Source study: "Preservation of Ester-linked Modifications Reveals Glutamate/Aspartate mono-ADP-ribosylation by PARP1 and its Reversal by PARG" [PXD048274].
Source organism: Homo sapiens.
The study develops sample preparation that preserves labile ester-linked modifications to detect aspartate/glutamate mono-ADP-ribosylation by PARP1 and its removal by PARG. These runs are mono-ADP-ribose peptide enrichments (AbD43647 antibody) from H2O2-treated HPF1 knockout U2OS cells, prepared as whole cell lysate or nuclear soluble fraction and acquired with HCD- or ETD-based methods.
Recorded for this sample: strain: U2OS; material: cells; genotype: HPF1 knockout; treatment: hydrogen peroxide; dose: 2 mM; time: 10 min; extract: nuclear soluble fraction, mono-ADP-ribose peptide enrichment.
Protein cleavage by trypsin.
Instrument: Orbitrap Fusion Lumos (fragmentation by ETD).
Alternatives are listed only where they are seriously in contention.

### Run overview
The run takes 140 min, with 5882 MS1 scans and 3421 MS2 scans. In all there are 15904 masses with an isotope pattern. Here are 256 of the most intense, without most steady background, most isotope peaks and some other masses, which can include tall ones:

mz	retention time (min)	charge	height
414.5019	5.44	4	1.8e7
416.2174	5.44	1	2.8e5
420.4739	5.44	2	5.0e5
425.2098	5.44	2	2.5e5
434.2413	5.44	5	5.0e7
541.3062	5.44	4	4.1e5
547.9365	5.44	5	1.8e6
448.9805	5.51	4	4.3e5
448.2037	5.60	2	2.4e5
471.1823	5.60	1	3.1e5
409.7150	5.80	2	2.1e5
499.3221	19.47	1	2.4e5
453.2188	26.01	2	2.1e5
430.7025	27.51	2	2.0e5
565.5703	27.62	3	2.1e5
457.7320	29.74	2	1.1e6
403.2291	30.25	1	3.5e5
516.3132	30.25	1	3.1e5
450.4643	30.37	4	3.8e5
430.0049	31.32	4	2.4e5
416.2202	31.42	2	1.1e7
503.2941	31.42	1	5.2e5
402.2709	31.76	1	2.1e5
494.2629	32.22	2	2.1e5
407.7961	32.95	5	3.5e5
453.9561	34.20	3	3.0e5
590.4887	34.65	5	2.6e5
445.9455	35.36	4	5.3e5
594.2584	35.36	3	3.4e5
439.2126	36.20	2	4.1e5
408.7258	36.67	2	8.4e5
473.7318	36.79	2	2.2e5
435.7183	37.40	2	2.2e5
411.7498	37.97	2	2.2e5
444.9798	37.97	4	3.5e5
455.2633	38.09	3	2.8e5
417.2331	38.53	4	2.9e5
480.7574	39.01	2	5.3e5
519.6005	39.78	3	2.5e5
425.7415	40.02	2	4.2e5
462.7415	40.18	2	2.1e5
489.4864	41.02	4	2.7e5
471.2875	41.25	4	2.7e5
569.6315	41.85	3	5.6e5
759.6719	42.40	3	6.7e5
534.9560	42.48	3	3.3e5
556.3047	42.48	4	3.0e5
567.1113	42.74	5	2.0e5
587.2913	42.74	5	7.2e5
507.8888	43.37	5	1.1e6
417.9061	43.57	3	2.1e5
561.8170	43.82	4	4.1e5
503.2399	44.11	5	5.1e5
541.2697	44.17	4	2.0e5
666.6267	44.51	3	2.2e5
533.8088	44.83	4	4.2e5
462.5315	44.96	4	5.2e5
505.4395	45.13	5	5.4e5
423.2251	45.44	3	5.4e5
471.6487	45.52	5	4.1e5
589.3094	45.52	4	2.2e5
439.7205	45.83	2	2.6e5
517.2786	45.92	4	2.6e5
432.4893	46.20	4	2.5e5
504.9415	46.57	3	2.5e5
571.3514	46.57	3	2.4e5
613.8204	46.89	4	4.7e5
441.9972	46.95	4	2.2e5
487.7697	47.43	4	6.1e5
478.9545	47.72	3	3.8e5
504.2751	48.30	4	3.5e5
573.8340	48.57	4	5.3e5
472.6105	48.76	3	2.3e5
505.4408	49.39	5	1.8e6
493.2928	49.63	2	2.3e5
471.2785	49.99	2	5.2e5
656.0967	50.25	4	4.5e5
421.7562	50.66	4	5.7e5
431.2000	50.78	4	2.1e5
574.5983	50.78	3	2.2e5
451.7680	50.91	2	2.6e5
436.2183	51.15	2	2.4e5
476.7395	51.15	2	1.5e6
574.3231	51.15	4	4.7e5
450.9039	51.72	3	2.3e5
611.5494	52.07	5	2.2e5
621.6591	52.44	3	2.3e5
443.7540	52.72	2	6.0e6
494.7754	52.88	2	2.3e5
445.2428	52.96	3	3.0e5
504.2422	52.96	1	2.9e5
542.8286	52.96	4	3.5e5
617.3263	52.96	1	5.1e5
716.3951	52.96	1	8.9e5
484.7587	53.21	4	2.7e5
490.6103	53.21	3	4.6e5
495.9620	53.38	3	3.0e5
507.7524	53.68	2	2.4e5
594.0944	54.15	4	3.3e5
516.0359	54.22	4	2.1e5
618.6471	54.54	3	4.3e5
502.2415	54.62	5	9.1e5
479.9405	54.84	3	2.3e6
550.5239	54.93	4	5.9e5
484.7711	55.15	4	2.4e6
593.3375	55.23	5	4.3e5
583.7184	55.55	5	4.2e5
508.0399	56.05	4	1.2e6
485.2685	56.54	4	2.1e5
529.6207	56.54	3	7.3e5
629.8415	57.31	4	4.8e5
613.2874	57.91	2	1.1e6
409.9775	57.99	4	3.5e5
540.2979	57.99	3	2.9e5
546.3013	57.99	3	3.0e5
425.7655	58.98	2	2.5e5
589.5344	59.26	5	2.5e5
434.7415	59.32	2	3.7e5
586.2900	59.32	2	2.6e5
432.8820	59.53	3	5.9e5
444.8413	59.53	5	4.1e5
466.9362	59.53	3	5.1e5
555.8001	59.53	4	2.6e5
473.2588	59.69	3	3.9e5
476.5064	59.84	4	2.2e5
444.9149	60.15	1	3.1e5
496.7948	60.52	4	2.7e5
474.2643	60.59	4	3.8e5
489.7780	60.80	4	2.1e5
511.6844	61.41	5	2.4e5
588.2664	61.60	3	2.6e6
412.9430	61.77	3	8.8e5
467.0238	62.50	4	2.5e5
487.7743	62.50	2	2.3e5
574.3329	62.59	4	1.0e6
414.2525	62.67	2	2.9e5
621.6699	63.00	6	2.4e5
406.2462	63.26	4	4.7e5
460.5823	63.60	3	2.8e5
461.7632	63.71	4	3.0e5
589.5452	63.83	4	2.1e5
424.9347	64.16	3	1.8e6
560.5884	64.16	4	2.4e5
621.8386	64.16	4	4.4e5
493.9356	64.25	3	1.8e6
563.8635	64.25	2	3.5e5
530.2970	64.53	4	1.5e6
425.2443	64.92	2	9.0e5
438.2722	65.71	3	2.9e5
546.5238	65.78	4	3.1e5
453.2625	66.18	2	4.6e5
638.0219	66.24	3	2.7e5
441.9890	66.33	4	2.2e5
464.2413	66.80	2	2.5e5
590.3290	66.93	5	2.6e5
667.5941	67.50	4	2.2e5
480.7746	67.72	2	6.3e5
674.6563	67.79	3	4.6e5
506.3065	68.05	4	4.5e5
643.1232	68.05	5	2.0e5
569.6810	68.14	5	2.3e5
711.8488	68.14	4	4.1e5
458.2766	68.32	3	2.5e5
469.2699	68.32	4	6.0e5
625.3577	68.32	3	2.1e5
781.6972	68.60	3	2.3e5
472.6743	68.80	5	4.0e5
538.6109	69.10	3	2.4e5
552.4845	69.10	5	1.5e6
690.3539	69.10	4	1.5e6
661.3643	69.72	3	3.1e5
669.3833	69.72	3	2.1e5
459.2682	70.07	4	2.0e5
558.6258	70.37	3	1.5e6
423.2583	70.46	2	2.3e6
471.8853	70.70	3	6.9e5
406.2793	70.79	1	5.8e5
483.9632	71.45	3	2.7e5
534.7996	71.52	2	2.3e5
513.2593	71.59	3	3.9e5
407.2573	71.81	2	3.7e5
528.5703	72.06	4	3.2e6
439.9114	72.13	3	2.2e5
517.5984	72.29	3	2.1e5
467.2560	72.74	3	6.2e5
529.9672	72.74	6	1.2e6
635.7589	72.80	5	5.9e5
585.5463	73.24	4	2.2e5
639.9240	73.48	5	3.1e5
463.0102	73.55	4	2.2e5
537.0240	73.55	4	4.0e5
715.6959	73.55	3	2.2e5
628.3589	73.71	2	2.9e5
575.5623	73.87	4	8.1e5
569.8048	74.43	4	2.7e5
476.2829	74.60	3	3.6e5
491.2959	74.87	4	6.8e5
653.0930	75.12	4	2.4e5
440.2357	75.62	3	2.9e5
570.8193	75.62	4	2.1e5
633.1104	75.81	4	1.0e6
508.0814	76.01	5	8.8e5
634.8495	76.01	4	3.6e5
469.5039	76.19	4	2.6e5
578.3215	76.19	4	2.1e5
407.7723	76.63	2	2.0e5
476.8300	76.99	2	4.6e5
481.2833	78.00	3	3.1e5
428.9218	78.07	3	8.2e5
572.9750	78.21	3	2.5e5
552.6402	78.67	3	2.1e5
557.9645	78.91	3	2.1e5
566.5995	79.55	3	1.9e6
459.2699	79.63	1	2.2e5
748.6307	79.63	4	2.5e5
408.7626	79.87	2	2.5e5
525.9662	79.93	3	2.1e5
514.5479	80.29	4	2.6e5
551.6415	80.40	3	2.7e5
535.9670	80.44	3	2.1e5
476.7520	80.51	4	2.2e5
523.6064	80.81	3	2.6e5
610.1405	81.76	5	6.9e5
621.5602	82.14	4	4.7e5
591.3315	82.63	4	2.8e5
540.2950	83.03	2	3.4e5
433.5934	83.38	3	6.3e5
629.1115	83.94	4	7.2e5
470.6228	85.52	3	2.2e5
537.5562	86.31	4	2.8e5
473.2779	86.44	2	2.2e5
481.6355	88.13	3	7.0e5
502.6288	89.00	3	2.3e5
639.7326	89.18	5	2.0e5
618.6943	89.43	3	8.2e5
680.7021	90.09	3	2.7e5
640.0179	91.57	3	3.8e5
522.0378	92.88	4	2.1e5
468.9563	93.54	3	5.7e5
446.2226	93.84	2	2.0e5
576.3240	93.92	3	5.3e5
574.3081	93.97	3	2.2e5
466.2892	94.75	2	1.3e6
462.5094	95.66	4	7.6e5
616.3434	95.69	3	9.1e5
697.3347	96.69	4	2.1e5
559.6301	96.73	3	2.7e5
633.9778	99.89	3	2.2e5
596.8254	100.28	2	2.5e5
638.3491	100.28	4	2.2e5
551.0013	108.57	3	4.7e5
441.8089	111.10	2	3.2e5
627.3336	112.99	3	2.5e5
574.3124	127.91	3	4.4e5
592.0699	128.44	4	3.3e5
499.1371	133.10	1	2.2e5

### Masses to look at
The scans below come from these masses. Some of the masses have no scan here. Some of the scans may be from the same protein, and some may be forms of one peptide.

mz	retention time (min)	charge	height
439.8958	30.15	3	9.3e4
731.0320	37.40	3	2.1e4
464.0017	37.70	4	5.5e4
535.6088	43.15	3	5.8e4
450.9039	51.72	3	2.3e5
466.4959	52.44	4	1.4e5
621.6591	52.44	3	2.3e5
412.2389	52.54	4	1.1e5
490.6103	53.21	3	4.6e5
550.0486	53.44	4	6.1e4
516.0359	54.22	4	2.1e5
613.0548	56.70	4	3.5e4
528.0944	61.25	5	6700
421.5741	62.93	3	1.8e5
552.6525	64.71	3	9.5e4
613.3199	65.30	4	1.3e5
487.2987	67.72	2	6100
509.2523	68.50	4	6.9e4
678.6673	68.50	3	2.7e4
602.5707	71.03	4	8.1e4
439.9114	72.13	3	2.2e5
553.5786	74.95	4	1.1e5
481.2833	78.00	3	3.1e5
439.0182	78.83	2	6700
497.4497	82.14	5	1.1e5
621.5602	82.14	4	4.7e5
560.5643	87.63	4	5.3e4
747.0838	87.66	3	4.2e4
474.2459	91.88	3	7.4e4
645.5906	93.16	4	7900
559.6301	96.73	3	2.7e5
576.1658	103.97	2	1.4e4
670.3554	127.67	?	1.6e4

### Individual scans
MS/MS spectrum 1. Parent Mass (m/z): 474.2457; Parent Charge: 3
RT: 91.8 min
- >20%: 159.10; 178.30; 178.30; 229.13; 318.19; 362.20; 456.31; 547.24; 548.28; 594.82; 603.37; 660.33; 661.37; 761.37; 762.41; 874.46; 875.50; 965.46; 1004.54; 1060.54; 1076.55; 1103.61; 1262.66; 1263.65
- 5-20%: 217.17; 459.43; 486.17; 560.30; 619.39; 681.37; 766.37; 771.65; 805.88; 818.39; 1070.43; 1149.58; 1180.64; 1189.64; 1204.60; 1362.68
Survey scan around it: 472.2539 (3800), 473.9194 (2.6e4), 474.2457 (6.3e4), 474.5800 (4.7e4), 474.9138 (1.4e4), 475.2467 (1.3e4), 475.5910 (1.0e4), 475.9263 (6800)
Marked peaks: 159.10 z1, 362.20 c3, 547.24 z4, 548.28 c4, 594.82 z9^2+, 660.33 z5, 661.37 c5, 761.37 z6, 762.41 c6, 874.46 z7, 875.50 c7, 1004.54 c8, 1060.54 z8, 1076.55 y8, 1103.61 c9, 1189.64 z9+H, 1263.65 c10
Ranking: {"DTKWLTLEVC[Carbamidomethyl]R": "99%"}
From: Muscleblind-like protein 1 (MBNL1, Q9NR56) (or a close relative)

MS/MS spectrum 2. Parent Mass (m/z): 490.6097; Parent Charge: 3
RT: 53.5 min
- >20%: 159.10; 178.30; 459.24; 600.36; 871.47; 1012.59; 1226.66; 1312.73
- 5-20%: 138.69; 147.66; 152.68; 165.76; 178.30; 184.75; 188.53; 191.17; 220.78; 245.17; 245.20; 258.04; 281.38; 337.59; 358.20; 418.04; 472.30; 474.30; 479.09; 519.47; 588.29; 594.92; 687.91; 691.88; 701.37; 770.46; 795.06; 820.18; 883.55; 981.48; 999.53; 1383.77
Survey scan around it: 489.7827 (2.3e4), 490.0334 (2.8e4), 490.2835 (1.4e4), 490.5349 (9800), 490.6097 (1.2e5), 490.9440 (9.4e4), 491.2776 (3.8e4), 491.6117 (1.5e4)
Marked peaks: 159.10 z1, 245.17 c2, 358.20 z3, 459.24 z4, 472.30 c4, 588.29 z5, 600.36 c5, 691.88 z12^2+, 701.37 z6, 770.46 c7, 871.47 z8, 883.55 c8, 999.53 z9, 1012.59 c9, 1226.66 z11, 1312.73 c12, 1383.77 z12+H
Ranking: {"ARQVQVALETAQR": "99%"}
From: Plectin (PLEC, Q15149)

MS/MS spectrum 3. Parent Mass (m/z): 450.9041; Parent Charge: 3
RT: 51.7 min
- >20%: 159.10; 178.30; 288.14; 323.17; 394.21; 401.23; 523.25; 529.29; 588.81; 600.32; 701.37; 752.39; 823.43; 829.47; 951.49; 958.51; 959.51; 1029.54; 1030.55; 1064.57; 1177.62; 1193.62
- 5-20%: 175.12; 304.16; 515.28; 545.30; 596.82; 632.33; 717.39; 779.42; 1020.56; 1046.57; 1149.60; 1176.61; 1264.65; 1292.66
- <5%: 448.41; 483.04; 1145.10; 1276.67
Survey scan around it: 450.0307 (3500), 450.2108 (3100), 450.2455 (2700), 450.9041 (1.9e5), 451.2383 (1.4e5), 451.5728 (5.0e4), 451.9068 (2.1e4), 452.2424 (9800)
Marked peaks: 159.10 z1, 175.12 y1, 288.14 z2, 304.16 y2, 323.17 c3, 394.21 c4, 401.23 z3, 515.28 z9^2+, 523.25 c5, 529.29 z4, 545.30 y4, 588.81 z10^2+, 600.32 z5, 632.33 z11^2+, 701.37 z6, 717.39 y6, 752.39 c7, 823.43 c8, 829.47 z7, 951.49 c9, 958.51 z8, 959.51 z8+H, 1029.54 z9, 1030.55 z9+H, 1064.57 c10, 1176.61 z10, 1177.62 z10+H, 1193.62 c11, 1264.65 z11+H
Ranking: {"ASFAEKTAQLER": "99%"}
From: Plectin (PLEC, Q15149)

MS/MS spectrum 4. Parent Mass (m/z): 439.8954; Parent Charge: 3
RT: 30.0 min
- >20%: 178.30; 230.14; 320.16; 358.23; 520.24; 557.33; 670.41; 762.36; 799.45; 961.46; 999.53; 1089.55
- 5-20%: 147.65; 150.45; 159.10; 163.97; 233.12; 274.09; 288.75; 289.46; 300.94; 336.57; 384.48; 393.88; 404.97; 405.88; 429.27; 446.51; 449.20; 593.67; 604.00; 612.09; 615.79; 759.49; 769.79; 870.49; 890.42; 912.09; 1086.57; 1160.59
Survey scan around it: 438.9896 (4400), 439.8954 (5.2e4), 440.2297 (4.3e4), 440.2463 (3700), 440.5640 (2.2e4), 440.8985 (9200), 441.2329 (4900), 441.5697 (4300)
Marked peaks: 159.10 z1, 230.14 z2, 233.12 c2, 320.16 c3, 358.23 z3, 429.27 z4, 449.20 c4, 520.24 c5, 557.33 z5, 670.41 z6, 762.36 c7, 799.45 z7, 870.49 z8, 890.42 c8, 961.46 c9, 999.53 z9, 1086.57 z10, 1089.55 c10, 1160.59 c11
Ranking: {"QSSEAEIQAKAR": "99%"}
From: Plectin (PLEC, Q15149)

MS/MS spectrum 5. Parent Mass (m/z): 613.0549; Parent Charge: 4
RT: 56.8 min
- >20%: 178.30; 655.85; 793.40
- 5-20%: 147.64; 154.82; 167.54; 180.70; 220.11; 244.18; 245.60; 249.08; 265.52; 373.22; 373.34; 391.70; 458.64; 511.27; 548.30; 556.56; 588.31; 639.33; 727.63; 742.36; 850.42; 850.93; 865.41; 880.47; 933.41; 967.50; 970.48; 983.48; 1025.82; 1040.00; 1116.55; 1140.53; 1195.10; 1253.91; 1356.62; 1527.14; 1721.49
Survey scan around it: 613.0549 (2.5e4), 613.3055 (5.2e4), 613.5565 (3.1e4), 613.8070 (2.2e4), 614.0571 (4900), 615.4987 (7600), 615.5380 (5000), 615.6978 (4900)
Marked peaks: 220.11 c2, 244.18 z2, 373.22 z3, 511.27 c4, 548.30 c10^2+, 588.31 z5, 639.33 c5, 655.85 c12^2+, 742.36 z13^2+, 793.40 c15^2+, 850.42 c16^2+, 850.93 c16^2+ 13C, 865.41 z7, 880.47 c8, 967.50 c9, 970.48 z18^2+, 1140.53 z10, 1356.62 z12+H
Ranking: {"MAKYQAAVSKQSSSTNYTNELK": "99%"}
From: LIM domain and actin-binding protein 1 (LIMA1, Q9UHB6)

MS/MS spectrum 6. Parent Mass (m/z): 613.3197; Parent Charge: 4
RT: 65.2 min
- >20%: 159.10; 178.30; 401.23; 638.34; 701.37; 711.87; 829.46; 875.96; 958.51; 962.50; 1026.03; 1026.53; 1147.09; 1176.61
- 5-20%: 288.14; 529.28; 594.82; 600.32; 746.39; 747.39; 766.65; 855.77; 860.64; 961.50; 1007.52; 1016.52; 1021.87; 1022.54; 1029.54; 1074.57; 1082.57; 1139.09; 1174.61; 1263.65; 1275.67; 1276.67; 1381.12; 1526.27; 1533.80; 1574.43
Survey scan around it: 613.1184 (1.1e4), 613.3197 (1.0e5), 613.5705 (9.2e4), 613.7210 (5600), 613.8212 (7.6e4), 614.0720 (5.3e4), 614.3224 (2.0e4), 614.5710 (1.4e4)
Compared with scan 3, this peptide measures about 1099.56 Da heavier. Recurring here: that scan's z3, z4, z5, z6, z7, z8, z9 and z10.
Marked peaks: 159.10 z1, 288.14 z2, 401.23 z3, 529.28 z4, 594.82 c11^2+, 600.32 z5, 638.34 c12^2+, 701.37 z6, 711.87 c13^2+, 747.39 c14^2+, 829.46 z7, 875.96 c16^2+, 958.51 z8, 961.50 c9, 962.50 c9 13C, 1026.03 c19^2+, 1026.53 c19^2+ 13C, 1029.54 z9, 1082.57 c20^2+, 1147.09 c21^2+, 1176.61 z10, 1263.65 z11, 1275.67 c12, 1276.67 c12 13C
Ranking: {"SAEAELQSKRASFAEKTAQLER": "99%"}
From: Plectin (PLEC, Q15149)

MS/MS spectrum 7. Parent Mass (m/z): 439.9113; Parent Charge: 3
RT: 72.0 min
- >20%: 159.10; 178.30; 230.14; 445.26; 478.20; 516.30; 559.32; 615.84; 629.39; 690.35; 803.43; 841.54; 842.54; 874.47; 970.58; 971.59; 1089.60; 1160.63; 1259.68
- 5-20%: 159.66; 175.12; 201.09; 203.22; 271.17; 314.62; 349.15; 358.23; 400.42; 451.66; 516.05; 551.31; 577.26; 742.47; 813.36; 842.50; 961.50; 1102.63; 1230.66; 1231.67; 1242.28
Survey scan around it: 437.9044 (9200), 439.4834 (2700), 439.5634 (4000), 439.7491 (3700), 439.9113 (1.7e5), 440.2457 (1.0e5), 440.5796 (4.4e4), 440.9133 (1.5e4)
Marked peaks: 159.10 z1, 175.12 y1, 230.14 z2, 349.15 c3, 358.23 z3, 445.26 z4, 478.20 c4, 516.30 z5, 551.31 z10^2+, 577.26 c5, 615.84 z11^2+, 629.39 z6, 690.35 c6, 742.47 z7, 803.43 c7, 841.54 z8, 842.54 z8+H, 874.47 c8, 961.50 c9, 970.58 z9, 971.59 z9+H, 1089.60 c10, 1102.63 z10+H, 1160.63 c11, 1230.66 z11, 1231.67 z11+H
Ranking: {"AEMEVLLASKAR": "99%"}
From: Plectin (PLEC, Q15149)

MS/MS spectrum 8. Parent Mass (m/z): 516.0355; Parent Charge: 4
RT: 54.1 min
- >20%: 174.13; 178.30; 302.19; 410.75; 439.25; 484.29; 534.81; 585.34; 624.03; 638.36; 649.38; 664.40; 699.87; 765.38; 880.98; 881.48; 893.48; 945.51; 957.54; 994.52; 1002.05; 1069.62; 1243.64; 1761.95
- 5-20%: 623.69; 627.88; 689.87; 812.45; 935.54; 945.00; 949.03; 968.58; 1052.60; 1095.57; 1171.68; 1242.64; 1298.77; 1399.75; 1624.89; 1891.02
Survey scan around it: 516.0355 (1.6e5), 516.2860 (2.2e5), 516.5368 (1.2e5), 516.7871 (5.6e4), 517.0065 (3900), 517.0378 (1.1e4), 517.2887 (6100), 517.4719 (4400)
Marked peaks: 174.13 c1, 302.19 c2, 410.75 c6^2+, 439.25 c3, 484.29 c7^2+, 534.81 c8^2+, 585.34 c9^2+, 638.36 c15^3+, 649.38 c10^2+, 664.40 c5, 699.87 z11^2+, 765.38 z6, 812.45 z13^2+, 880.98 z14^2+, 881.48 z14^2+ 13C, 893.48 z7, 945.00 z15^2+, 994.52 z8, 1095.57 z9, 1242.64 z10, 1243.64 z10+H, 1399.75 z11+H, 1624.89 z13+H, 1761.95 z14+H
Ranking: {"RQHKPRFTTKRPNTFF": "99%"}
From: Large ribosomal subunit protein eL20 (RPL18A, Q02543)

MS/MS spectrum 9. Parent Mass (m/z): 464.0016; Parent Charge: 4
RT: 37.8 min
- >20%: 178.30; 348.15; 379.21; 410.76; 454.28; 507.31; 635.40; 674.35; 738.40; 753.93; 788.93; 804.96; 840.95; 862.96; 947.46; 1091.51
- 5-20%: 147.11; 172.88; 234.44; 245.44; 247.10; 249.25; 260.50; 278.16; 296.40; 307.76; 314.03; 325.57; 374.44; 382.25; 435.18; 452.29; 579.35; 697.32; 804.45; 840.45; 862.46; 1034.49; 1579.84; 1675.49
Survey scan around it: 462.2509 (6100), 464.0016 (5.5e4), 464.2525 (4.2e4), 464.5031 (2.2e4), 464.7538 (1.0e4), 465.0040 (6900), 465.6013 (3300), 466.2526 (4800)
Marked peaks: 147.11 y1, 247.10 c2, 278.16 z2, 348.15 c3, 379.21 z3, 382.25 z6^2+, 410.76 z7^2+, 435.18 c4, 454.28 z8^2+, 507.31 z4, 579.35 z10^2+, 635.40 z5, 674.35 c12^2+, 697.32 c6, 738.40 c13^2+, 753.93 z13^2+, 788.93 c14^2+, 804.45 z14^2+, 804.96 z14^2+ 13C, 862.46 c15^2+, 862.96 c15^2+ 13C, 947.46 c8, 1034.49 c9, 1091.51 c10
Ranking: {"DNTSVYHISGKKKTFK": "99%"}
From: Structural maintenance of chromosomes protein 4 (SMC4, Q9NTJ3)

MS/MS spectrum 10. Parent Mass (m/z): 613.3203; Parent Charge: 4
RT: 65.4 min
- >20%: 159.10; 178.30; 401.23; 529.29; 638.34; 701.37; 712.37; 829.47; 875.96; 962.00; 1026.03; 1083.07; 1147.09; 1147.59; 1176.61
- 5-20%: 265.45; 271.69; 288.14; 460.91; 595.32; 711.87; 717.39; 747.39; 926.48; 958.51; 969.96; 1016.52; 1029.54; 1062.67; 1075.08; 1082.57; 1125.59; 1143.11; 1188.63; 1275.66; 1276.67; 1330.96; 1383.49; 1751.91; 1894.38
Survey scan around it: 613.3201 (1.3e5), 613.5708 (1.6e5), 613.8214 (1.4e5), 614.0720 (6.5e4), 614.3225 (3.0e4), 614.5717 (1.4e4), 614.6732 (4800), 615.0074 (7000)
The same precursor as scan 6 and at about the same time. Shared peaks include scan 6's z2, z3, z4, z6, z7, z8, z9 and z10.
Marked peaks: 159.10 z1, 288.14 z2, 401.23 z3, 529.29 z4, 638.34 c12^2+, 701.37 z6, 711.87 c13^2+, 717.39 y6, 747.39 c14^2+, 829.47 z7, 875.96 c16^2+, 926.48 c17^2+, 958.51 z8, 962.00 c18^2+, 1026.03 c19^2+, 1029.54 z9, 1082.57 c20^2+, 1083.07 c20^2+ 13C, 1147.09 c21^2+, 1147.59 c21^2+ 13C, 1176.61 z10, 1188.63 c11, 1275.66 c12
Ranking: {"SAEAELQSKRASFAEKTAQLER": "99%"}
From: Plectin (PLEC, Q15149)

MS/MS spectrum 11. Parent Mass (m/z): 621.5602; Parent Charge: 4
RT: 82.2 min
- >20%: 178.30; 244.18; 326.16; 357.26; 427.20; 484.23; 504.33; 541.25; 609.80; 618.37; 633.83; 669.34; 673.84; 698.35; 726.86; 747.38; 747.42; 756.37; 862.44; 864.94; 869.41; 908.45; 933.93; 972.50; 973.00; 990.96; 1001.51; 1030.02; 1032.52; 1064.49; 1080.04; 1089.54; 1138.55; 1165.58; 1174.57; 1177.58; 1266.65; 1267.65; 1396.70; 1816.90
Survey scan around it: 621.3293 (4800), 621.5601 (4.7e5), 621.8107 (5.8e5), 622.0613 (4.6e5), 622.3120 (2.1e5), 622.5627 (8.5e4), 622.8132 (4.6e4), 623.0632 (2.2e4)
Marked peaks: 244.18 z2, 326.16 c3, 357.26 z3, 427.20 c4, 484.23 c5, 504.33 z4, 541.25 c6, 609.80 c12^2+, 618.37 z5, 633.83 z10^2+, 669.34 c7, 673.84 c13^2+, 698.35 z11^2+, 726.86 z12^2+, 747.38 c14^2+, 747.42 z6, 756.37 c8, 862.44 z7, 864.94 z14^2+, 869.41 c16^2+, 908.45 z15^2+, 933.93 c17^2+, 972.50 z16^2+, 973.00 z16^2+ 13C, 990.96 c18^2+, 1032.52 c10, 1064.49 c19^2+, 1080.04 z19^2+, 1089.54 c11, 1138.55 z9, 1165.58 z21^2+, 1177.58 c21^2+, 1266.65 z10, 1267.65 z10+H, 1396.70 z11+H, 1816.90 z15+H
Ranking: {"HNGTGGKSIYGEKFEDENFILK": "99%"}
From: Peptidyl-prolyl cis-trans isomerase A (PPIA, P62937)

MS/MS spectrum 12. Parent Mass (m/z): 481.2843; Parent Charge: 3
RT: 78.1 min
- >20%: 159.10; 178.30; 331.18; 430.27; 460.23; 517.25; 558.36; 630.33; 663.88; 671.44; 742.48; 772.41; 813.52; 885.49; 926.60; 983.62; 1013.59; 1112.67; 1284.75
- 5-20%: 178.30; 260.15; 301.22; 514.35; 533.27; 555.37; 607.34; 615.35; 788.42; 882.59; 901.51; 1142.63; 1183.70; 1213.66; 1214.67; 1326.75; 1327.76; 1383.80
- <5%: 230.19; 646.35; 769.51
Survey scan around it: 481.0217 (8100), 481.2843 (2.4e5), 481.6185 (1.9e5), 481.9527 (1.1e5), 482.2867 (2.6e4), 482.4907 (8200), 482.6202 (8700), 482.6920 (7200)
Marked peaks: 159.10 z1, 230.19 c2, 260.15 z2, 301.22 c3, 331.18 z3, 430.27 c4, 460.23 z4, 517.25 z5, 533.27 y5, 558.36 c5, 607.34 z12^2+, 630.33 z6, 646.35 y6, 663.88 z13^2+, 671.44 c6, 742.48 c7, 772.41 z8, 788.42 y8, 813.52 c8, 885.49 z9, 901.51 y9, 926.60 c9, 983.62 c10, 1013.59 z10, 1112.67 c11, 1142.63 z11, 1183.70 c12, 1213.66 z12, 1214.67 z12+H, 1284.75 c13, 1326.75 z13, 1327.76 z13+H
Ranking: {"VLAEKLAAIGEATR": "99%"}
From: Plectin (PLEC, Q15149)

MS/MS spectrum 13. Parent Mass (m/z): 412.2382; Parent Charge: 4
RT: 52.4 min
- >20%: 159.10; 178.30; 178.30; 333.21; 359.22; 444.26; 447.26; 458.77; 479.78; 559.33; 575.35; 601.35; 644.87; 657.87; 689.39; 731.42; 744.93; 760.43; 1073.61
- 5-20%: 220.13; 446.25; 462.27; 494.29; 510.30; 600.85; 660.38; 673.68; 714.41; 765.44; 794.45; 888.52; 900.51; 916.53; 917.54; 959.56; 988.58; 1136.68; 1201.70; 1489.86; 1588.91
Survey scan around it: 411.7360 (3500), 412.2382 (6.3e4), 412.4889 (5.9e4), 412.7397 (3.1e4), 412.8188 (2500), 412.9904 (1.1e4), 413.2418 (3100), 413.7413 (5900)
Marked peaks: 159.10 z1, 220.13 c2, 333.21 c3, 359.22 z3, 444.26 z8^2+, 446.25 z4, 447.26 c4, 458.77 c8^2+, 462.27 y4, 479.78 z9^2+, 494.29 c9^2+, 510.30 z14^3+, 559.33 z5, 575.35 c5, 600.85 z11^2+, 601.35 c11^2+, 644.87 c12^2+, 657.87 z12^2+, 660.38 z6, 689.39 c6, 714.41 z13^2+, 731.42 z7, 744.93 c14^2+, 760.43 c7, 888.52 z8+H, 916.53 c8, 917.54 c8 13C, 959.56 z9+H, 1073.61 z10+H, 1201.70 c11
Ranking: {"TTINKNARATLSSIR": "99%"}
From: Large ribosomal subunit protein eL28 (RPL28, P46779)

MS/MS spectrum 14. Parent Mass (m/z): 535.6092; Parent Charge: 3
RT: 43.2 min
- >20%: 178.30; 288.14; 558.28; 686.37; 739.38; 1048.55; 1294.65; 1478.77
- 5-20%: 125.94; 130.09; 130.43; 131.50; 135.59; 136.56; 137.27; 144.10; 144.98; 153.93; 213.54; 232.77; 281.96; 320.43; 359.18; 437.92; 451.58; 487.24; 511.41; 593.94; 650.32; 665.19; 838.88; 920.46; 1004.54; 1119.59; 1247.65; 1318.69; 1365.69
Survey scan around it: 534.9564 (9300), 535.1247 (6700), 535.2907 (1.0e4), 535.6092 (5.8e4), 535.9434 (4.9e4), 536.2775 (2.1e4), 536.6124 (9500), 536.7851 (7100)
Marked peaks: 288.14 z2, 359.18 z3, 487.24 z4, 558.28 z5, 650.32 c6, 686.37 z6, 739.38 z14^2+, 920.46 c9, 1048.55 c10, 1119.59 c11, 1247.65 c12, 1294.65 z12+H, 1318.69 c13, 1365.69 z13+H, 1478.77 z14+H
Ranking: {"[Gln->pyro-Glu]-QLAEAHAQAKAQAER": "99%"}
From: Plectin (PLEC, Q15149)

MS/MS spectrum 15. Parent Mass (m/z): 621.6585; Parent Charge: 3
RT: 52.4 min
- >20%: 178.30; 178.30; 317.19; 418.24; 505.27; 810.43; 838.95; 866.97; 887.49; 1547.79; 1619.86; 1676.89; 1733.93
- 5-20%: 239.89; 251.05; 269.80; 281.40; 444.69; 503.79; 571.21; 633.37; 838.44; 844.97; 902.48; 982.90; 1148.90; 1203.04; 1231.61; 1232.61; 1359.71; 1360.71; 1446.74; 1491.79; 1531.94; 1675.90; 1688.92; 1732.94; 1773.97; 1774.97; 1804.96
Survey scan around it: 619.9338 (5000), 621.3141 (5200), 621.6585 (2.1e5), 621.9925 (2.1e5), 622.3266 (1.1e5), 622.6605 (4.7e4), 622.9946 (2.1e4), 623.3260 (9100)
Marked peaks: 317.19 c3, 418.24 c4, 505.27 c5, 633.37 c6, 810.43 c15^2+, 838.44 z15^2+, 866.97 c16^2+, 1231.61 z11, 1232.61 z11+H, 1359.71 z12, 1360.71 z12+H, 1446.74 z13, 1491.79 c14, 1547.79 z14, 1619.86 c15, 1676.89 z15+H, 1732.94 c16
Ranking: {"NGKTSKKITIADC[Carbamidomethyl]GQLE": "99%"}
From: Peptidyl-prolyl cis-trans isomerase A (PPIA, P62937)

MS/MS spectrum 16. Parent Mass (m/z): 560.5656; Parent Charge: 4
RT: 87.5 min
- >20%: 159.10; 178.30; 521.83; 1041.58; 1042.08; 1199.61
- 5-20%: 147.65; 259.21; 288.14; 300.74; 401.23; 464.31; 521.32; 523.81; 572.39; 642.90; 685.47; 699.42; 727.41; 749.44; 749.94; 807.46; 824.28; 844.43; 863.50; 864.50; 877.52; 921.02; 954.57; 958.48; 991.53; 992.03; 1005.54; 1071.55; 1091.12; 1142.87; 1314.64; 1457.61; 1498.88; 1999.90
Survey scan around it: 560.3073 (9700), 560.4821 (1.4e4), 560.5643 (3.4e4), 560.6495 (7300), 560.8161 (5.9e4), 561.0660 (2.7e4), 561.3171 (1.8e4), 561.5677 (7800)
Marked peaks: 159.10 z1, 259.21 c2, 288.14 z2, 401.23 z3, 521.32 c9^2+, 572.39 c5, 685.47 c6, 749.44 c13^2+, 749.94 c13^2+ 13C, 844.43 z7, 863.50 c15^2+, 991.53 z17^2+, 992.03 z17^2+ 13C, 1041.58 c18^2+, 1042.08 c18^2+ 13C, 1071.55 z9, 1199.61 z10, 1314.64 z11
Ranking: {"LKKANLQIDQINTDLNLER": "99%"}
From: Myosin-9 (MYH9, P35579)

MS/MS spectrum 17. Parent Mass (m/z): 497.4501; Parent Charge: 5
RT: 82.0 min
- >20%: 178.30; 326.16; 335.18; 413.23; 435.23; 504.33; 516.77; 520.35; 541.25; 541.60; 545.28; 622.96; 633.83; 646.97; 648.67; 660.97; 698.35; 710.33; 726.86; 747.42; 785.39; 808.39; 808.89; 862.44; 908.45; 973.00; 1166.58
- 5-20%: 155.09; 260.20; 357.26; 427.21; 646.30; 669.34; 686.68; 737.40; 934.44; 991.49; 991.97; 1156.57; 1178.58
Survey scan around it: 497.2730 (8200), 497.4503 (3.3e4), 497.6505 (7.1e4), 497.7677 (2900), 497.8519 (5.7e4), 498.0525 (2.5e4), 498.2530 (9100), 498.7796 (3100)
Same neutral mass as scan 11, in a different charge state and at about the same time. Shared peaks include that scan's z3, z4, z6, z7, z10^2+, z11^2+, z12^2+ and z15^2+.
Marked peaks: 155.09 c1, 260.20 y2, 326.16 c3, 335.18 c7^2+, 357.26 z3, 427.21 c4, 435.23 c9^2+, 504.33 z4, 516.77 c10^2+, 520.35 y4, 541.25 c6, 541.60 c15^3+, 545.28 c11^2+, 622.96 c17^3+, 633.83 z10^2+, 648.67 z16^3+, 660.97 c18^3+, 669.34 c7, 686.68 z18^3+, 698.35 z11^2+, 726.86 z12^2+, 747.42 z6, 785.39 c21^3+, 808.39 z13^2+, 808.89 z13^2+ 13C, 862.44 z7, 908.45 z15^2+, 991.49 z8
Ranking: {"HNGTGGKSIYGEKFEDENFILK": "99%"}
From: Peptidyl-prolyl cis-trans isomerase A (PPIA, P62937)

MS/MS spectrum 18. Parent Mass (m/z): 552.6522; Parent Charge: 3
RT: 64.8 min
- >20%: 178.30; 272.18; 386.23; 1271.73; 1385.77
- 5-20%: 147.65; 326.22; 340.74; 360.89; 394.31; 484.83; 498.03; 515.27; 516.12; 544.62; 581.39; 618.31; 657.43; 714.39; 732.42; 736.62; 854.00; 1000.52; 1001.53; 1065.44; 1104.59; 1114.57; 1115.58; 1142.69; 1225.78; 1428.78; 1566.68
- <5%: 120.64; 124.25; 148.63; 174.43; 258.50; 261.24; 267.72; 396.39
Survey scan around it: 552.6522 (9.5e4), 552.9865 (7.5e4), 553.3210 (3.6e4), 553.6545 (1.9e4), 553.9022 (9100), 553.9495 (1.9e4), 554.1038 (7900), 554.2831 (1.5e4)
Marked peaks: 272.18 z2, 386.23 z3, 515.27 z4, 657.43 c6, 714.39 z12^2+, 1000.52 z8, 1001.53 z8+H, 1114.57 z9, 1115.58 z9+H, 1142.69 c10, 1271.73 c11, 1385.77 c12, 1428.78 z12+H
Ranking: {"VLTVINQTQKENLR": "90%"}
From: Large ribosomal subunit protein uL29 (RPL35, P42766)

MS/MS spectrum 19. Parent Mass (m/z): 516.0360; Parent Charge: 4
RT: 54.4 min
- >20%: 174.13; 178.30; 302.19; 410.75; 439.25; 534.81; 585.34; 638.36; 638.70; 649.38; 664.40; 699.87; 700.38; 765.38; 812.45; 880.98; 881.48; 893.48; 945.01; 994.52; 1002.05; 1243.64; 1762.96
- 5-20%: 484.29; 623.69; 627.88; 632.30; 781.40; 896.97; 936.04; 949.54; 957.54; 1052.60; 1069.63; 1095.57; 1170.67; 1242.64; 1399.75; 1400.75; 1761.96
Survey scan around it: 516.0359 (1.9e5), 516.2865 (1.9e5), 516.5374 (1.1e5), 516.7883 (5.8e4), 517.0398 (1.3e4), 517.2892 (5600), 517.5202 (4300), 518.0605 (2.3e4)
The same precursor as scan 8 and at about the same time. The peaks in common include scan 8's z7, z8, z9, z10, z11^2+, z13^2+, z14^2+ and z15^2+.
Marked peaks: 174.13 c1, 302.19 c2, 410.75 c6^2+, 439.25 c3, 484.29 c7^2+, 534.81 c8^2+, 585.34 c9^2+, 638.36 c15^3+, 638.70 c15^3+ 13C, 649.38 c10^2+, 664.40 c5, 699.87 z11^2+, 700.38 z11^2+ 13C, 765.38 z6, 781.40 y6, 812.45 z13^2+, 880.98 z14^2+, 881.48 z14^2+ 13C, 893.48 z7, 945.01 z15^2+, 994.52 z8, 1095.57 z9, 1242.64 z10, 1243.64 z10+H, 1399.75 z11+H, 1400.75 z11+H 13C, 1761.96 z14+H, 1762.96 z14+H 13C
Ranking: {"RQHKPRFTTKRPNTFF": "99%"}
From: Large ribosomal subunit protein eL20 (RPL18A, Q02543)

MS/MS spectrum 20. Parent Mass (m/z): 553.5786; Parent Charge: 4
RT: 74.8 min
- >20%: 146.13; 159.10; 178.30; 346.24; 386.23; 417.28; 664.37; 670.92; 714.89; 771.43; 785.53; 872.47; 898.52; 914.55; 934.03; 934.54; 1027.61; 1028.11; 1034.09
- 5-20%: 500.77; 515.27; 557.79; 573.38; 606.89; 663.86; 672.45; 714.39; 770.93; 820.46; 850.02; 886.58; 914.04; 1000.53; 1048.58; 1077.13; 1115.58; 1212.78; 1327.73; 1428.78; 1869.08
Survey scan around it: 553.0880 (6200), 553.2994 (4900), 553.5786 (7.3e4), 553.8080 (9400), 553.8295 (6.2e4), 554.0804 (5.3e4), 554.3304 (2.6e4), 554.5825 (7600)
Against scan 18, the neutral mass is about 555.35 Da heavier. Recurring here: scan 18's z3, z4, z8 and z12^2+. Moved by the same mass: that scan's c6 to 1212.78 (c11 here).
Marked peaks: 146.13 c1, 159.10 z1, 346.24 c3, 386.23 z3, 417.28 c4, 500.77 z8^2+, 515.27 z4, 557.79 z9^2+, 573.38 c5, 606.89 c11^2+, 663.86 z11^2+, 670.92 c12^2+, 672.45 c6, 714.39 z12^2+, 714.89 z12^2+ 13C, 770.93 z13^2+, 771.43 z6, 785.53 c7, 820.46 z14^2+, 872.47 z7, 886.58 c8, 898.52 z15^2+, 914.04 c16^2+, 914.55 c16^2+ 13C, 934.03 z16^2+, 934.54 z16^2+ 13C, 1000.53 z8, 1027.61 c18^2+, 1028.11 c18^2+ 13C, 1034.09 z18^2+, 1115.58 z9+H, 1212.78 c11, 1327.73 z11+H, 1428.78 z12+H
Ranking: {"KSIARVLTVINQTQKENLR": "99%"}
From: Large ribosomal subunit protein uL29 (RPL35, P42766)

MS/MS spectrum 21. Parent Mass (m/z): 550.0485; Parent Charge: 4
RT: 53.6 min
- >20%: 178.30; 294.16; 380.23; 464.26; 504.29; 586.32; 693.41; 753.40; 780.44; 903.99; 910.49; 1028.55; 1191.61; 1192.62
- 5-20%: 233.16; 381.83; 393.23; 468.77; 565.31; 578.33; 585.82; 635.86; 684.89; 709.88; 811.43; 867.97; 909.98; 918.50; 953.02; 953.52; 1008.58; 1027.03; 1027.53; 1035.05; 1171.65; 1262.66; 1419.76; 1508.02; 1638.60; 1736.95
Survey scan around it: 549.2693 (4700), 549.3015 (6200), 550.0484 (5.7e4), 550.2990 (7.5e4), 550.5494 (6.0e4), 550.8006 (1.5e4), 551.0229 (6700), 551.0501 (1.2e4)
Marked peaks: 233.16 c2, 294.16 z2, 380.23 c3, 393.23 z3, 464.26 z4, 468.77 z8^2+, 504.29 z9^2+, 565.31 z5, 578.33 c5, 585.82 z10^2+, 586.32 z10^2+ 13C, 684.89 z12^2+, 693.41 z6, 709.88 c12^2+, 753.40 c13^2+, 780.44 z7, 867.97 c15^2+, 909.98 z16^2+, 910.49 z16^2+ 13C, 953.02 c17^2+, 953.52 c17^2+ 13C, 1008.58 z9+H, 1027.03 z18^2+, 1027.53 z18^2+ 13C, 1028.55 c9, 1171.65 z10+H, 1191.61 c10, 1192.62 c10 13C, 1262.66 c11
Ranking: {"KSFTPDHVVYARSKTAVYK": "99%"}
From: Caveolae-associated protein 1 (CAVIN1, Q6NZI2)

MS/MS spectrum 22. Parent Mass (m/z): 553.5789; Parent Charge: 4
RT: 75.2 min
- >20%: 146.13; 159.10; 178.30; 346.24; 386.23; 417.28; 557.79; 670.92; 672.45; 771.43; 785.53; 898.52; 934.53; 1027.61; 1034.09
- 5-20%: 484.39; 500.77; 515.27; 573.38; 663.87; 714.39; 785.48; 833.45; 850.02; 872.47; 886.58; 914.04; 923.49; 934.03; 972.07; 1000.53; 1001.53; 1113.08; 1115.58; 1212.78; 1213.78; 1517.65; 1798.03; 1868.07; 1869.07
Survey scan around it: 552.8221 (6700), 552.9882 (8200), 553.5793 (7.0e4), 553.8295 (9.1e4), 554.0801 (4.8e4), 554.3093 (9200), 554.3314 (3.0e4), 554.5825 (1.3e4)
The same precursor as scan 20 and at about the same time. Recurring here: that scan's z8, z8^2+, z9^2+, z11^2+, z12^2+, z15^2+, z16^2+ and z18^2+.
Marked peaks: 146.13 c1, 159.10 z1, 346.24 c3, 386.23 z3, 417.28 c4, 500.77 z8^2+, 515.27 z4, 557.79 z9^2+, 573.38 c5, 663.87 z11^2+, 670.92 c12^2+, 672.45 c6, 714.39 z12^2+, 771.43 z6, 785.48 c14^2+, 785.53 c7, 872.47 z7, 886.58 c8, 898.52 z15^2+, 914.04 c16^2+, 934.03 z16^2+, 934.53 z16^2+ 13C, 1000.53 z8, 1027.61 c18^2+, 1034.09 z18^2+, 1115.58 z9+H, 1212.78 c11, 1213.78 c11 13C, 1868.07 z16+H, 1869.07 z16+H 13C
Ranking: {"KSIARVLTVINQTQKENLR": "99%"}
From: Large ribosomal subunit protein uL29 (RPL35, P42766)

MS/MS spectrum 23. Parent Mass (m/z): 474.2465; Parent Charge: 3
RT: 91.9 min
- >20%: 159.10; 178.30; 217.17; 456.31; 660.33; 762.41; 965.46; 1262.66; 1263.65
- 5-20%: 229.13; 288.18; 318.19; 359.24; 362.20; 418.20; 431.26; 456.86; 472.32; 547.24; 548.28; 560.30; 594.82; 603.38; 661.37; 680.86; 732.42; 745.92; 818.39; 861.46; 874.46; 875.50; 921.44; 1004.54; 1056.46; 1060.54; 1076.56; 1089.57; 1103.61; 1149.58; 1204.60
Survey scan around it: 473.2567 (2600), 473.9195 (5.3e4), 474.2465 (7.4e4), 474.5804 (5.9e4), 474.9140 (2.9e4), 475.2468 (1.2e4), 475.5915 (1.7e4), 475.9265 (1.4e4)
The same precursor as scan 1 and at about the same time. Recurring here: scan 1's c9, c10, z1, z4, z5, z7, z8 and z9^2+.
Marked peaks: 159.10 z1, 362.20 c3, 418.20 z3, 547.24 z4, 548.28 c4, 594.82 z9^2+, 660.33 z5, 661.37 c5, 762.41 c6, 874.46 z7, 875.50 c7, 1004.54 c8, 1060.54 z8, 1076.56 y8, 1103.61 c9, 1263.65 c10
Ranking: {"DTKWLTLEVC[Carbamidomethyl]R": "99%"}
From: Muscleblind-like protein 1 (MBNL1, Q9NR56) (or a close relative)

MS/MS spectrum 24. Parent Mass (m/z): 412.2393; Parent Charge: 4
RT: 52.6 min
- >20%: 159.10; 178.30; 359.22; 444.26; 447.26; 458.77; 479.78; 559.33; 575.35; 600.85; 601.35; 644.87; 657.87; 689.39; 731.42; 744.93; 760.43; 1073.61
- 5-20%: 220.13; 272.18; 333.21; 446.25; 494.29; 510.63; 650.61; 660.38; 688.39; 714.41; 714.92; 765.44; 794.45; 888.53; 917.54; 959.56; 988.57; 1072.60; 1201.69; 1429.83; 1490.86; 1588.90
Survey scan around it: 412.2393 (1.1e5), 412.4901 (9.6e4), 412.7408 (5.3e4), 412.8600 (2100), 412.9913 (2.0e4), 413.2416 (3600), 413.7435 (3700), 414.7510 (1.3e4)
The same precursor as scan 13 and at about the same time. Recurring here: that scan's z5, z6, z7, z8^2+, z9^2+, z11^2+, z12^2+ and z13^2+.
Marked peaks: 159.10 z1, 220.13 c2, 272.18 z2, 333.21 c3, 359.22 z3, 444.26 z8^2+, 446.25 z4, 447.26 c4, 458.77 c8^2+, 479.78 z9^2+, 494.29 c9^2+, 559.33 z5, 575.35 c5, 600.85 z11^2+, 601.35 c11^2+, 644.87 c12^2+, 657.87 z12^2+, 660.38 z6, 688.39 c13^2+, 689.39 c6, 714.41 z13^2+, 714.92 z13^2+ 13C, 731.42 z7, 744.93 c14^2+, 760.43 c7, 888.53 z8+H, 959.56 z9+H, 1072.60 z10, 1073.61 z10+H, 1201.69 c11
Ranking: {"TTINKNARATLSSIR": "99%"}
From: Large ribosomal subunit protein eL28 (RPL28, P46779)

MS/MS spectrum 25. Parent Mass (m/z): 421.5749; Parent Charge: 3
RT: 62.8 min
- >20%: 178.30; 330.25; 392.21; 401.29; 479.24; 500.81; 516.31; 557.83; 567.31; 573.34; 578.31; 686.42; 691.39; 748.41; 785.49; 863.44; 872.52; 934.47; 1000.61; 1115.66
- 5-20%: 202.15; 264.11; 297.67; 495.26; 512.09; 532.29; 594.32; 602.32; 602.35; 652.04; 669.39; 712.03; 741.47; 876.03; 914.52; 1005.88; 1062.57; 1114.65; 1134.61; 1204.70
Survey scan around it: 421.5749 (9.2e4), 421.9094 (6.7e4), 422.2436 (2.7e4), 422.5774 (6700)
Marked peaks: 202.15 c2, 264.11 z2, 330.25 c3, 392.21 z3, 401.29 c4, 479.24 z4, 495.26 y4, 500.81 c10^2+, 516.31 c5, 557.83 c11^2+, 567.31 z11^2+, 573.34 c6, 578.31 z5, 594.32 y5, 686.42 c7, 691.39 z6, 748.41 z7, 785.49 c8, 863.44 z8, 872.52 c9, 934.47 z9, 1000.61 c10, 1062.57 z10, 1114.65 c11, 1134.61 z11+H
Ranking: {"LAKADGIVSKNF": "99%"}
From: Small ribosomal subunit protein eS21 (RPS21, P63220)

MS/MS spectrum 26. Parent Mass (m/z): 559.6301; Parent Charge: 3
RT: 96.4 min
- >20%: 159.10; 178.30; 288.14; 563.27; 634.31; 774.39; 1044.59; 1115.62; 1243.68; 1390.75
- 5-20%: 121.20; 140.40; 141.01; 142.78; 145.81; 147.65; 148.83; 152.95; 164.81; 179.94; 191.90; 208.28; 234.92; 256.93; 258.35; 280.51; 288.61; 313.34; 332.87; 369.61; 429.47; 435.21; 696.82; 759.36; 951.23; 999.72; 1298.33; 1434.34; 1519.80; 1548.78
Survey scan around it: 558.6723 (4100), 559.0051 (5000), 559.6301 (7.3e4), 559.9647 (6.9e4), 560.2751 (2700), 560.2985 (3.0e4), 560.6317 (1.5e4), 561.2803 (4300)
Marked peaks: 159.10 z1, 288.14 z2, 435.21 z3, 563.27 z4, 634.31 z5, 774.39 z13^2+, 1044.59 c9, 1115.62 c10, 1243.68 c11, 1390.75 c12, 1519.80 c13, 1548.78 z13+H
Ranking: {"LEVNLQAMKAQFER": "90%"}
From: Myosin-9 (MYH9, P35579)

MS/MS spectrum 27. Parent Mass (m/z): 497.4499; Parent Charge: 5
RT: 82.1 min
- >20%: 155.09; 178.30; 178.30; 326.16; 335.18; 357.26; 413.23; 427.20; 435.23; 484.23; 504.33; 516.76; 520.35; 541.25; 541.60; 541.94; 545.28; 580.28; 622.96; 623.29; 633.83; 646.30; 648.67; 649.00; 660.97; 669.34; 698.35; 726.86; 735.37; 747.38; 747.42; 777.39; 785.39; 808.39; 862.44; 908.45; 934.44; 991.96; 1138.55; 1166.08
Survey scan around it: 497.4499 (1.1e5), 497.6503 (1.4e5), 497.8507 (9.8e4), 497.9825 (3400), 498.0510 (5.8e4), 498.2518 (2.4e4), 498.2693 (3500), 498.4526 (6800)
Same precursor as scan 17 and at about the same time. The peaks in common include that scan's z6, z7, z10^2+, z11^2+, z12^2+, z13^2+, z15^2+ and z16^3+.
Marked peaks: 155.09 c1, 326.16 c3, 335.18 c7^2+, 357.26 z3, 427.20 c4, 435.23 c9^2+, 484.23 c5, 504.33 z4, 516.76 c10^2+, 520.35 y4, 541.25 c6, 541.60 c15^3+, 541.94 c15^3+ 13C, 545.28 c11^2+, 622.96 c17^3+, 623.29 c17^3+ 13C, 633.83 z10^2+, 648.67 z16^3+, 649.00 z16^3+ 13C, 660.97 c18^3+, 669.34 c7, 698.35 z11^2+, 726.86 z12^2+, 747.38 c14^2+, 747.42 z6, 777.39 z21^3+, 785.39 c21^3+, 808.39 z13^2+, 862.44 z7, 908.45 z15^2+, 1138.55 z9
Ranking: {"HNGTGGKSIYGEKFEDENFILK": "99%"}
From: Peptidyl-prolyl cis-trans isomerase A (PPIA, P62937)

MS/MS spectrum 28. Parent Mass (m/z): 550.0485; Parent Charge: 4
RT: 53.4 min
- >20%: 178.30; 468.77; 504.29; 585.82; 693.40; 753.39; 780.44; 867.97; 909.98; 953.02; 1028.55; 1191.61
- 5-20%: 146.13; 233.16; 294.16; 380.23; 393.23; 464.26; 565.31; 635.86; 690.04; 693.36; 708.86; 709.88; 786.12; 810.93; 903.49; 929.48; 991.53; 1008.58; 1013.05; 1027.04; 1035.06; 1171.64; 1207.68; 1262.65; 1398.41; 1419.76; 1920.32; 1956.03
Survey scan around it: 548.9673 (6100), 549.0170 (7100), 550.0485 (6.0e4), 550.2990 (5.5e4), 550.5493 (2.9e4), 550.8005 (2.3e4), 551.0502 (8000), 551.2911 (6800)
The same precursor as scan 21 and at about the same time. The peaks in common include scan 21's z5, z6, z7, z8^2+, z9^2+, z10^2+, z16^2+ and z18^2+.
Marked peaks: 146.13 c1, 233.16 c2, 294.16 z2, 380.23 c3, 393.23 z3, 464.26 z4, 468.77 z8^2+, 504.29 z9^2+, 565.31 z5, 585.82 z10^2+, 690.04 c18^3+, 693.36 c6, 693.40 z6, 709.88 c12^2+, 753.39 c13^2+, 780.44 z7, 810.93 z14^2+, 867.97 c15^2+, 903.49 c16^2+, 909.98 z16^2+, 929.48 c8, 953.02 c17^2+, 1008.58 z9+H, 1027.04 z18^2+, 1028.55 c9, 1171.64 z10+H, 1191.61 c10, 1262.65 c11
Ranking: {"KSFTPDHVVYARSKTAVYK": "99%"}
From: Caveolae-associated protein 1 (CAVIN1, Q6NZI2)

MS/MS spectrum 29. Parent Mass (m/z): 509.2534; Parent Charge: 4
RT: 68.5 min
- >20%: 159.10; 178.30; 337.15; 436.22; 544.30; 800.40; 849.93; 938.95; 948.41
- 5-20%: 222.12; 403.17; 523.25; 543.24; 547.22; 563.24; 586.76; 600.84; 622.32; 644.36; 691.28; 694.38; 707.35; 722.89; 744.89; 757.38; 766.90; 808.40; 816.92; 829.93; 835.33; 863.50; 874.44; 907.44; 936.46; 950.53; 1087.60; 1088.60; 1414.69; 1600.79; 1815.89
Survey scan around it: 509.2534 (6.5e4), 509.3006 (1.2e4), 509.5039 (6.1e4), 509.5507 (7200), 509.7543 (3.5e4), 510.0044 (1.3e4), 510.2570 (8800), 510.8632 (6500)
Marked peaks: 159.10 z1, 222.12 c2, 337.15 c3, 403.17 z3, 436.22 c4, 523.25 c5, 543.24 z11^2+, 544.30 c10^2+, 547.22 z5, 563.24 y5, 586.76 z12^2+, 600.84 c11^2+, 622.32 c6, 644.36 c12^2+, 691.28 z7, 707.35 z14^2+, 744.89 c15^2+, 800.40 z16^2+, 816.92 c17^2+, 835.33 z9, 849.93 z17^2+, 863.50 c8, 874.44 c18^2+, 907.44 z18^2+, 938.95 c19^2+, 948.41 z10, 950.53 c9, 1087.60 c10, 1088.60 c10 13C, 1414.69 z14+H, 1600.79 z16+H
Ranking: {"FGDVSVKISHLSGSGSGDER": "99%"}
From: RNA-binding protein 15 (RBM15, Q96T37)

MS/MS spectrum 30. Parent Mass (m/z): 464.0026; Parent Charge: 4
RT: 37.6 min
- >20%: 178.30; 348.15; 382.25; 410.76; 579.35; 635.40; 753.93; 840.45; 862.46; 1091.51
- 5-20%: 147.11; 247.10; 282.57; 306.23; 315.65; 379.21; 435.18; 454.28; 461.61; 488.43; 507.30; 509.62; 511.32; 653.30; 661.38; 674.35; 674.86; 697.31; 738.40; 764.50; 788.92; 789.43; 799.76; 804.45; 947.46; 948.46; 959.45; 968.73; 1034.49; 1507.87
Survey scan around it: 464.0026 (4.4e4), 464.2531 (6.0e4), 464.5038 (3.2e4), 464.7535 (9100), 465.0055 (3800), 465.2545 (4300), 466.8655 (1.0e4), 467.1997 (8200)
Same precursor as scan 9 and at about the same time. Shared peaks include scan 9's z4, z5, z6^2+, z7^2+, z8^2+, z10^2+, z13^2+ and z14^2+.
Marked peaks: 147.11 y1, 247.10 c2, 348.15 c3, 379.21 z3, 382.25 z6^2+, 410.76 z7^2+, 435.18 c4, 454.28 z8^2+, 507.30 z4, 579.35 z10^2+, 635.40 z5, 674.35 c12^2+, 674.86 c12^2+ 13C, 697.31 c6, 738.40 c13^2+, 753.93 z13^2+, 764.50 z6+H, 788.92 c14^2+, 789.43 c14^2+ 13C, 804.45 z14^2+, 862.46 c15^2+, 947.46 c8, 948.46 c8 13C, 1034.49 c9, 1091.51 c10, 1507.87 z13+H
Ranking: {"DNTSVYHISGKKKTFK": "99%"}
From: Structural maintenance of chromosomes protein 4 (SMC4, Q9NTJ3)

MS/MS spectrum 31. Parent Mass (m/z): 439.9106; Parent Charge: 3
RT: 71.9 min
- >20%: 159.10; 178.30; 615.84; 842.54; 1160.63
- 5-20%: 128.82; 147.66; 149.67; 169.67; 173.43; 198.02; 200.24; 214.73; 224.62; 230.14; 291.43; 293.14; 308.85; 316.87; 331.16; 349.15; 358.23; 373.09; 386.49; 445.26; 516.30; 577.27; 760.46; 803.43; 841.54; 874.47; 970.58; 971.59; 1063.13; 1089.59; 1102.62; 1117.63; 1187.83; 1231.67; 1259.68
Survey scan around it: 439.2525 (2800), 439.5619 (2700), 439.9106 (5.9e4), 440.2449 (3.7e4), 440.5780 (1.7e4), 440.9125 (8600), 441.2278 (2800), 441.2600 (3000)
The same precursor as scan 7 and at about the same time. The peaks in common include that scan's z1, z2, z3, z4, z5, z8, z9 and z11^2+.
Marked peaks: 159.10 z1, 230.14 z2, 349.15 c3, 358.23 z3, 445.26 z4, 516.30 z5, 577.27 c5, 615.84 z11^2+, 803.43 c7, 841.54 z8, 842.54 z8+H, 874.47 c8, 970.58 z9, 971.59 z9+H, 1089.59 c10, 1102.62 z10+H, 1160.63 c11, 1231.67 z11+H
Ranking: {"AEMEVLLASKAR": "99%"}
From: Plectin (PLEC, Q15149)

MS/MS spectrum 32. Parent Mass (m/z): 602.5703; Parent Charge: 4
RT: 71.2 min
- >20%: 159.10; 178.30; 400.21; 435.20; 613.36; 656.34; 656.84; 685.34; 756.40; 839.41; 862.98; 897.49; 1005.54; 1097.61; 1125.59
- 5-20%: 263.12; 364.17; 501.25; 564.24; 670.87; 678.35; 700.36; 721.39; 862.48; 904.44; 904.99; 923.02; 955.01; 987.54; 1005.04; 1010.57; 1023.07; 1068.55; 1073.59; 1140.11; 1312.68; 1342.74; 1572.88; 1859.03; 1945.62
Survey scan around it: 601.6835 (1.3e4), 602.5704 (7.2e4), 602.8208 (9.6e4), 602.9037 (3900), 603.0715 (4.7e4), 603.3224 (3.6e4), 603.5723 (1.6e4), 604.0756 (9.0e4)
Marked peaks: 159.10 z1, 263.12 c2, 364.17 c3, 400.21 z4, 435.20 c4, 501.25 z5, 564.24 c5, 613.36 z12^2+, 656.34 c11^2+, 656.84 c11^2+ 13C, 670.87 z13^2+, 685.34 z7, 721.39 z14^2+, 756.40 c13^2+, 839.41 c7, 862.48 c15^2+, 862.98 c15^2+ 13C, 897.49 z9, 923.02 z17^2+, 987.54 z18^2+, 1005.04 c18^2+, 1005.54 c18^2+ 13C, 1010.57 z10, 1023.07 z19^2+, 1068.55 c9, 1073.59 z20^2+, 1097.61 z11, 1125.59 c21^2+
Ranking: {"NMTAEFKKTDKSILVSPTGPSR": "99%"}
From: Ribosomal RNA processing protein 1 homolog B (RRP1B, Q14684)

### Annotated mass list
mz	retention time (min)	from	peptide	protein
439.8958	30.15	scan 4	QSSEAEIQAKAR	PLEC
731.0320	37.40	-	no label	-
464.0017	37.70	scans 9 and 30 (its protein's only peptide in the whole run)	DNTSVYHISGKKKTFK	SMC4 (rests on one peptide)
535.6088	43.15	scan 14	[Gln->pyro-Glu]-QLAEAHAQAKAQAER	PLEC
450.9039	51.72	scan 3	ASFAEKTAQLER	PLEC
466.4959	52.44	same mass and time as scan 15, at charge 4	NGKTSKKITIADC[Carbamidomethyl]GQLE	PPIA
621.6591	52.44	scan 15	NGKTSKKITIADC[Carbamidomethyl]GQLE	PPIA
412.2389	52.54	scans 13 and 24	TTINKNARATLSSIR	RPL28
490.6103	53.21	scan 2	ARQVQVALETAQR	PLEC
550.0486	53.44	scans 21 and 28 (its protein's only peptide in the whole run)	KSFTPDHVVYARSKTAVYK	CAVIN1 (rests on one peptide)
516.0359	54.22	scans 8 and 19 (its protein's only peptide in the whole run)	RQHKPRFTTKRPNTFF	RPL18A (rests on one peptide)
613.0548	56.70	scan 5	MAKYQAAVSKQSSSTNYTNELK	LIMA1
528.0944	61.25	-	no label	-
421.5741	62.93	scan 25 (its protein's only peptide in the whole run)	LAKADGIVSKNF	RPS21 (rests on one peptide)
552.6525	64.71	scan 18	VLTVINQTQKENLR	RPL35
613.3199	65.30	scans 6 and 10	SAEAELQSKRASFAEKTAQLER	PLEC
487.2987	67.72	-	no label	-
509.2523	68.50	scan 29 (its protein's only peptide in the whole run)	FGDVSVKISHLSGSGSGDER	RBM15 (rests on one peptide)
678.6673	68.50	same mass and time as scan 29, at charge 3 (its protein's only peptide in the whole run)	FGDVSVKISHLSGSGSGDER	RBM15 (rests on one peptide)
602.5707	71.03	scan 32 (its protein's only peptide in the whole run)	NMTAEFKKTDKSILVSPTGPSR	RRP1B (rests on one peptide)
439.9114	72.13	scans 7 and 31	AEMEVLLASKAR	PLEC
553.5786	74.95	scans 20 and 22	KSIARVLTVINQTQKENLR	RPL35
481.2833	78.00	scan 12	VLAEKLAAIGEATR	PLEC
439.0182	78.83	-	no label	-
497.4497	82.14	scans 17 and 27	HNGTGGKSIYGEKFEDENFILK	PPIA
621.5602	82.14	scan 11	HNGTGGKSIYGEKFEDENFILK	PPIA
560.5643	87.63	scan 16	LKKANLQIDQINTDLNLER	MYH9
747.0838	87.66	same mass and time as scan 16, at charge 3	LKKANLQIDQINTDLNLER	MYH9
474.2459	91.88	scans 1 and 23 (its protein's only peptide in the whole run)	DTKWLTLEVC[Carbamidomethyl]R	MBNL1 (or a close relative) (rests on one peptide)
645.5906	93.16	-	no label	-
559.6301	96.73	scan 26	LEVNLQAMKAQFER	MYH9
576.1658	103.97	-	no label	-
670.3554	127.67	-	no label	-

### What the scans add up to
- Scans 2, 3, 4, 6, 7, 10, 12, 14 and 31: 7 peptides of Plectin (PLEC, Q15149). These scans cover residues 1511-1525, 1564-1575, 1697-1731, 1899-1910 and 1971-1984 of its 4684 residues.
- Scans 11, 15, 17 and 27: 2 peptides of Peptidyl-prolyl cis-trans isomerase A (PPIA, P62937). These scans cover residues 70-91 and 149-165 of its 165 residues.
- Scans 16 and 26: 2 peptides of Myosin-9 (MYH9, P35579). These scans cover residues 1558-1571 and 1752-1770 of its 1960 residues.
- Scans 18, 20 and 22: 2 peptides of Large ribosomal subunit protein uL29 (RPL35, P42766). These scans cover residues 52-70 of its 123 residues.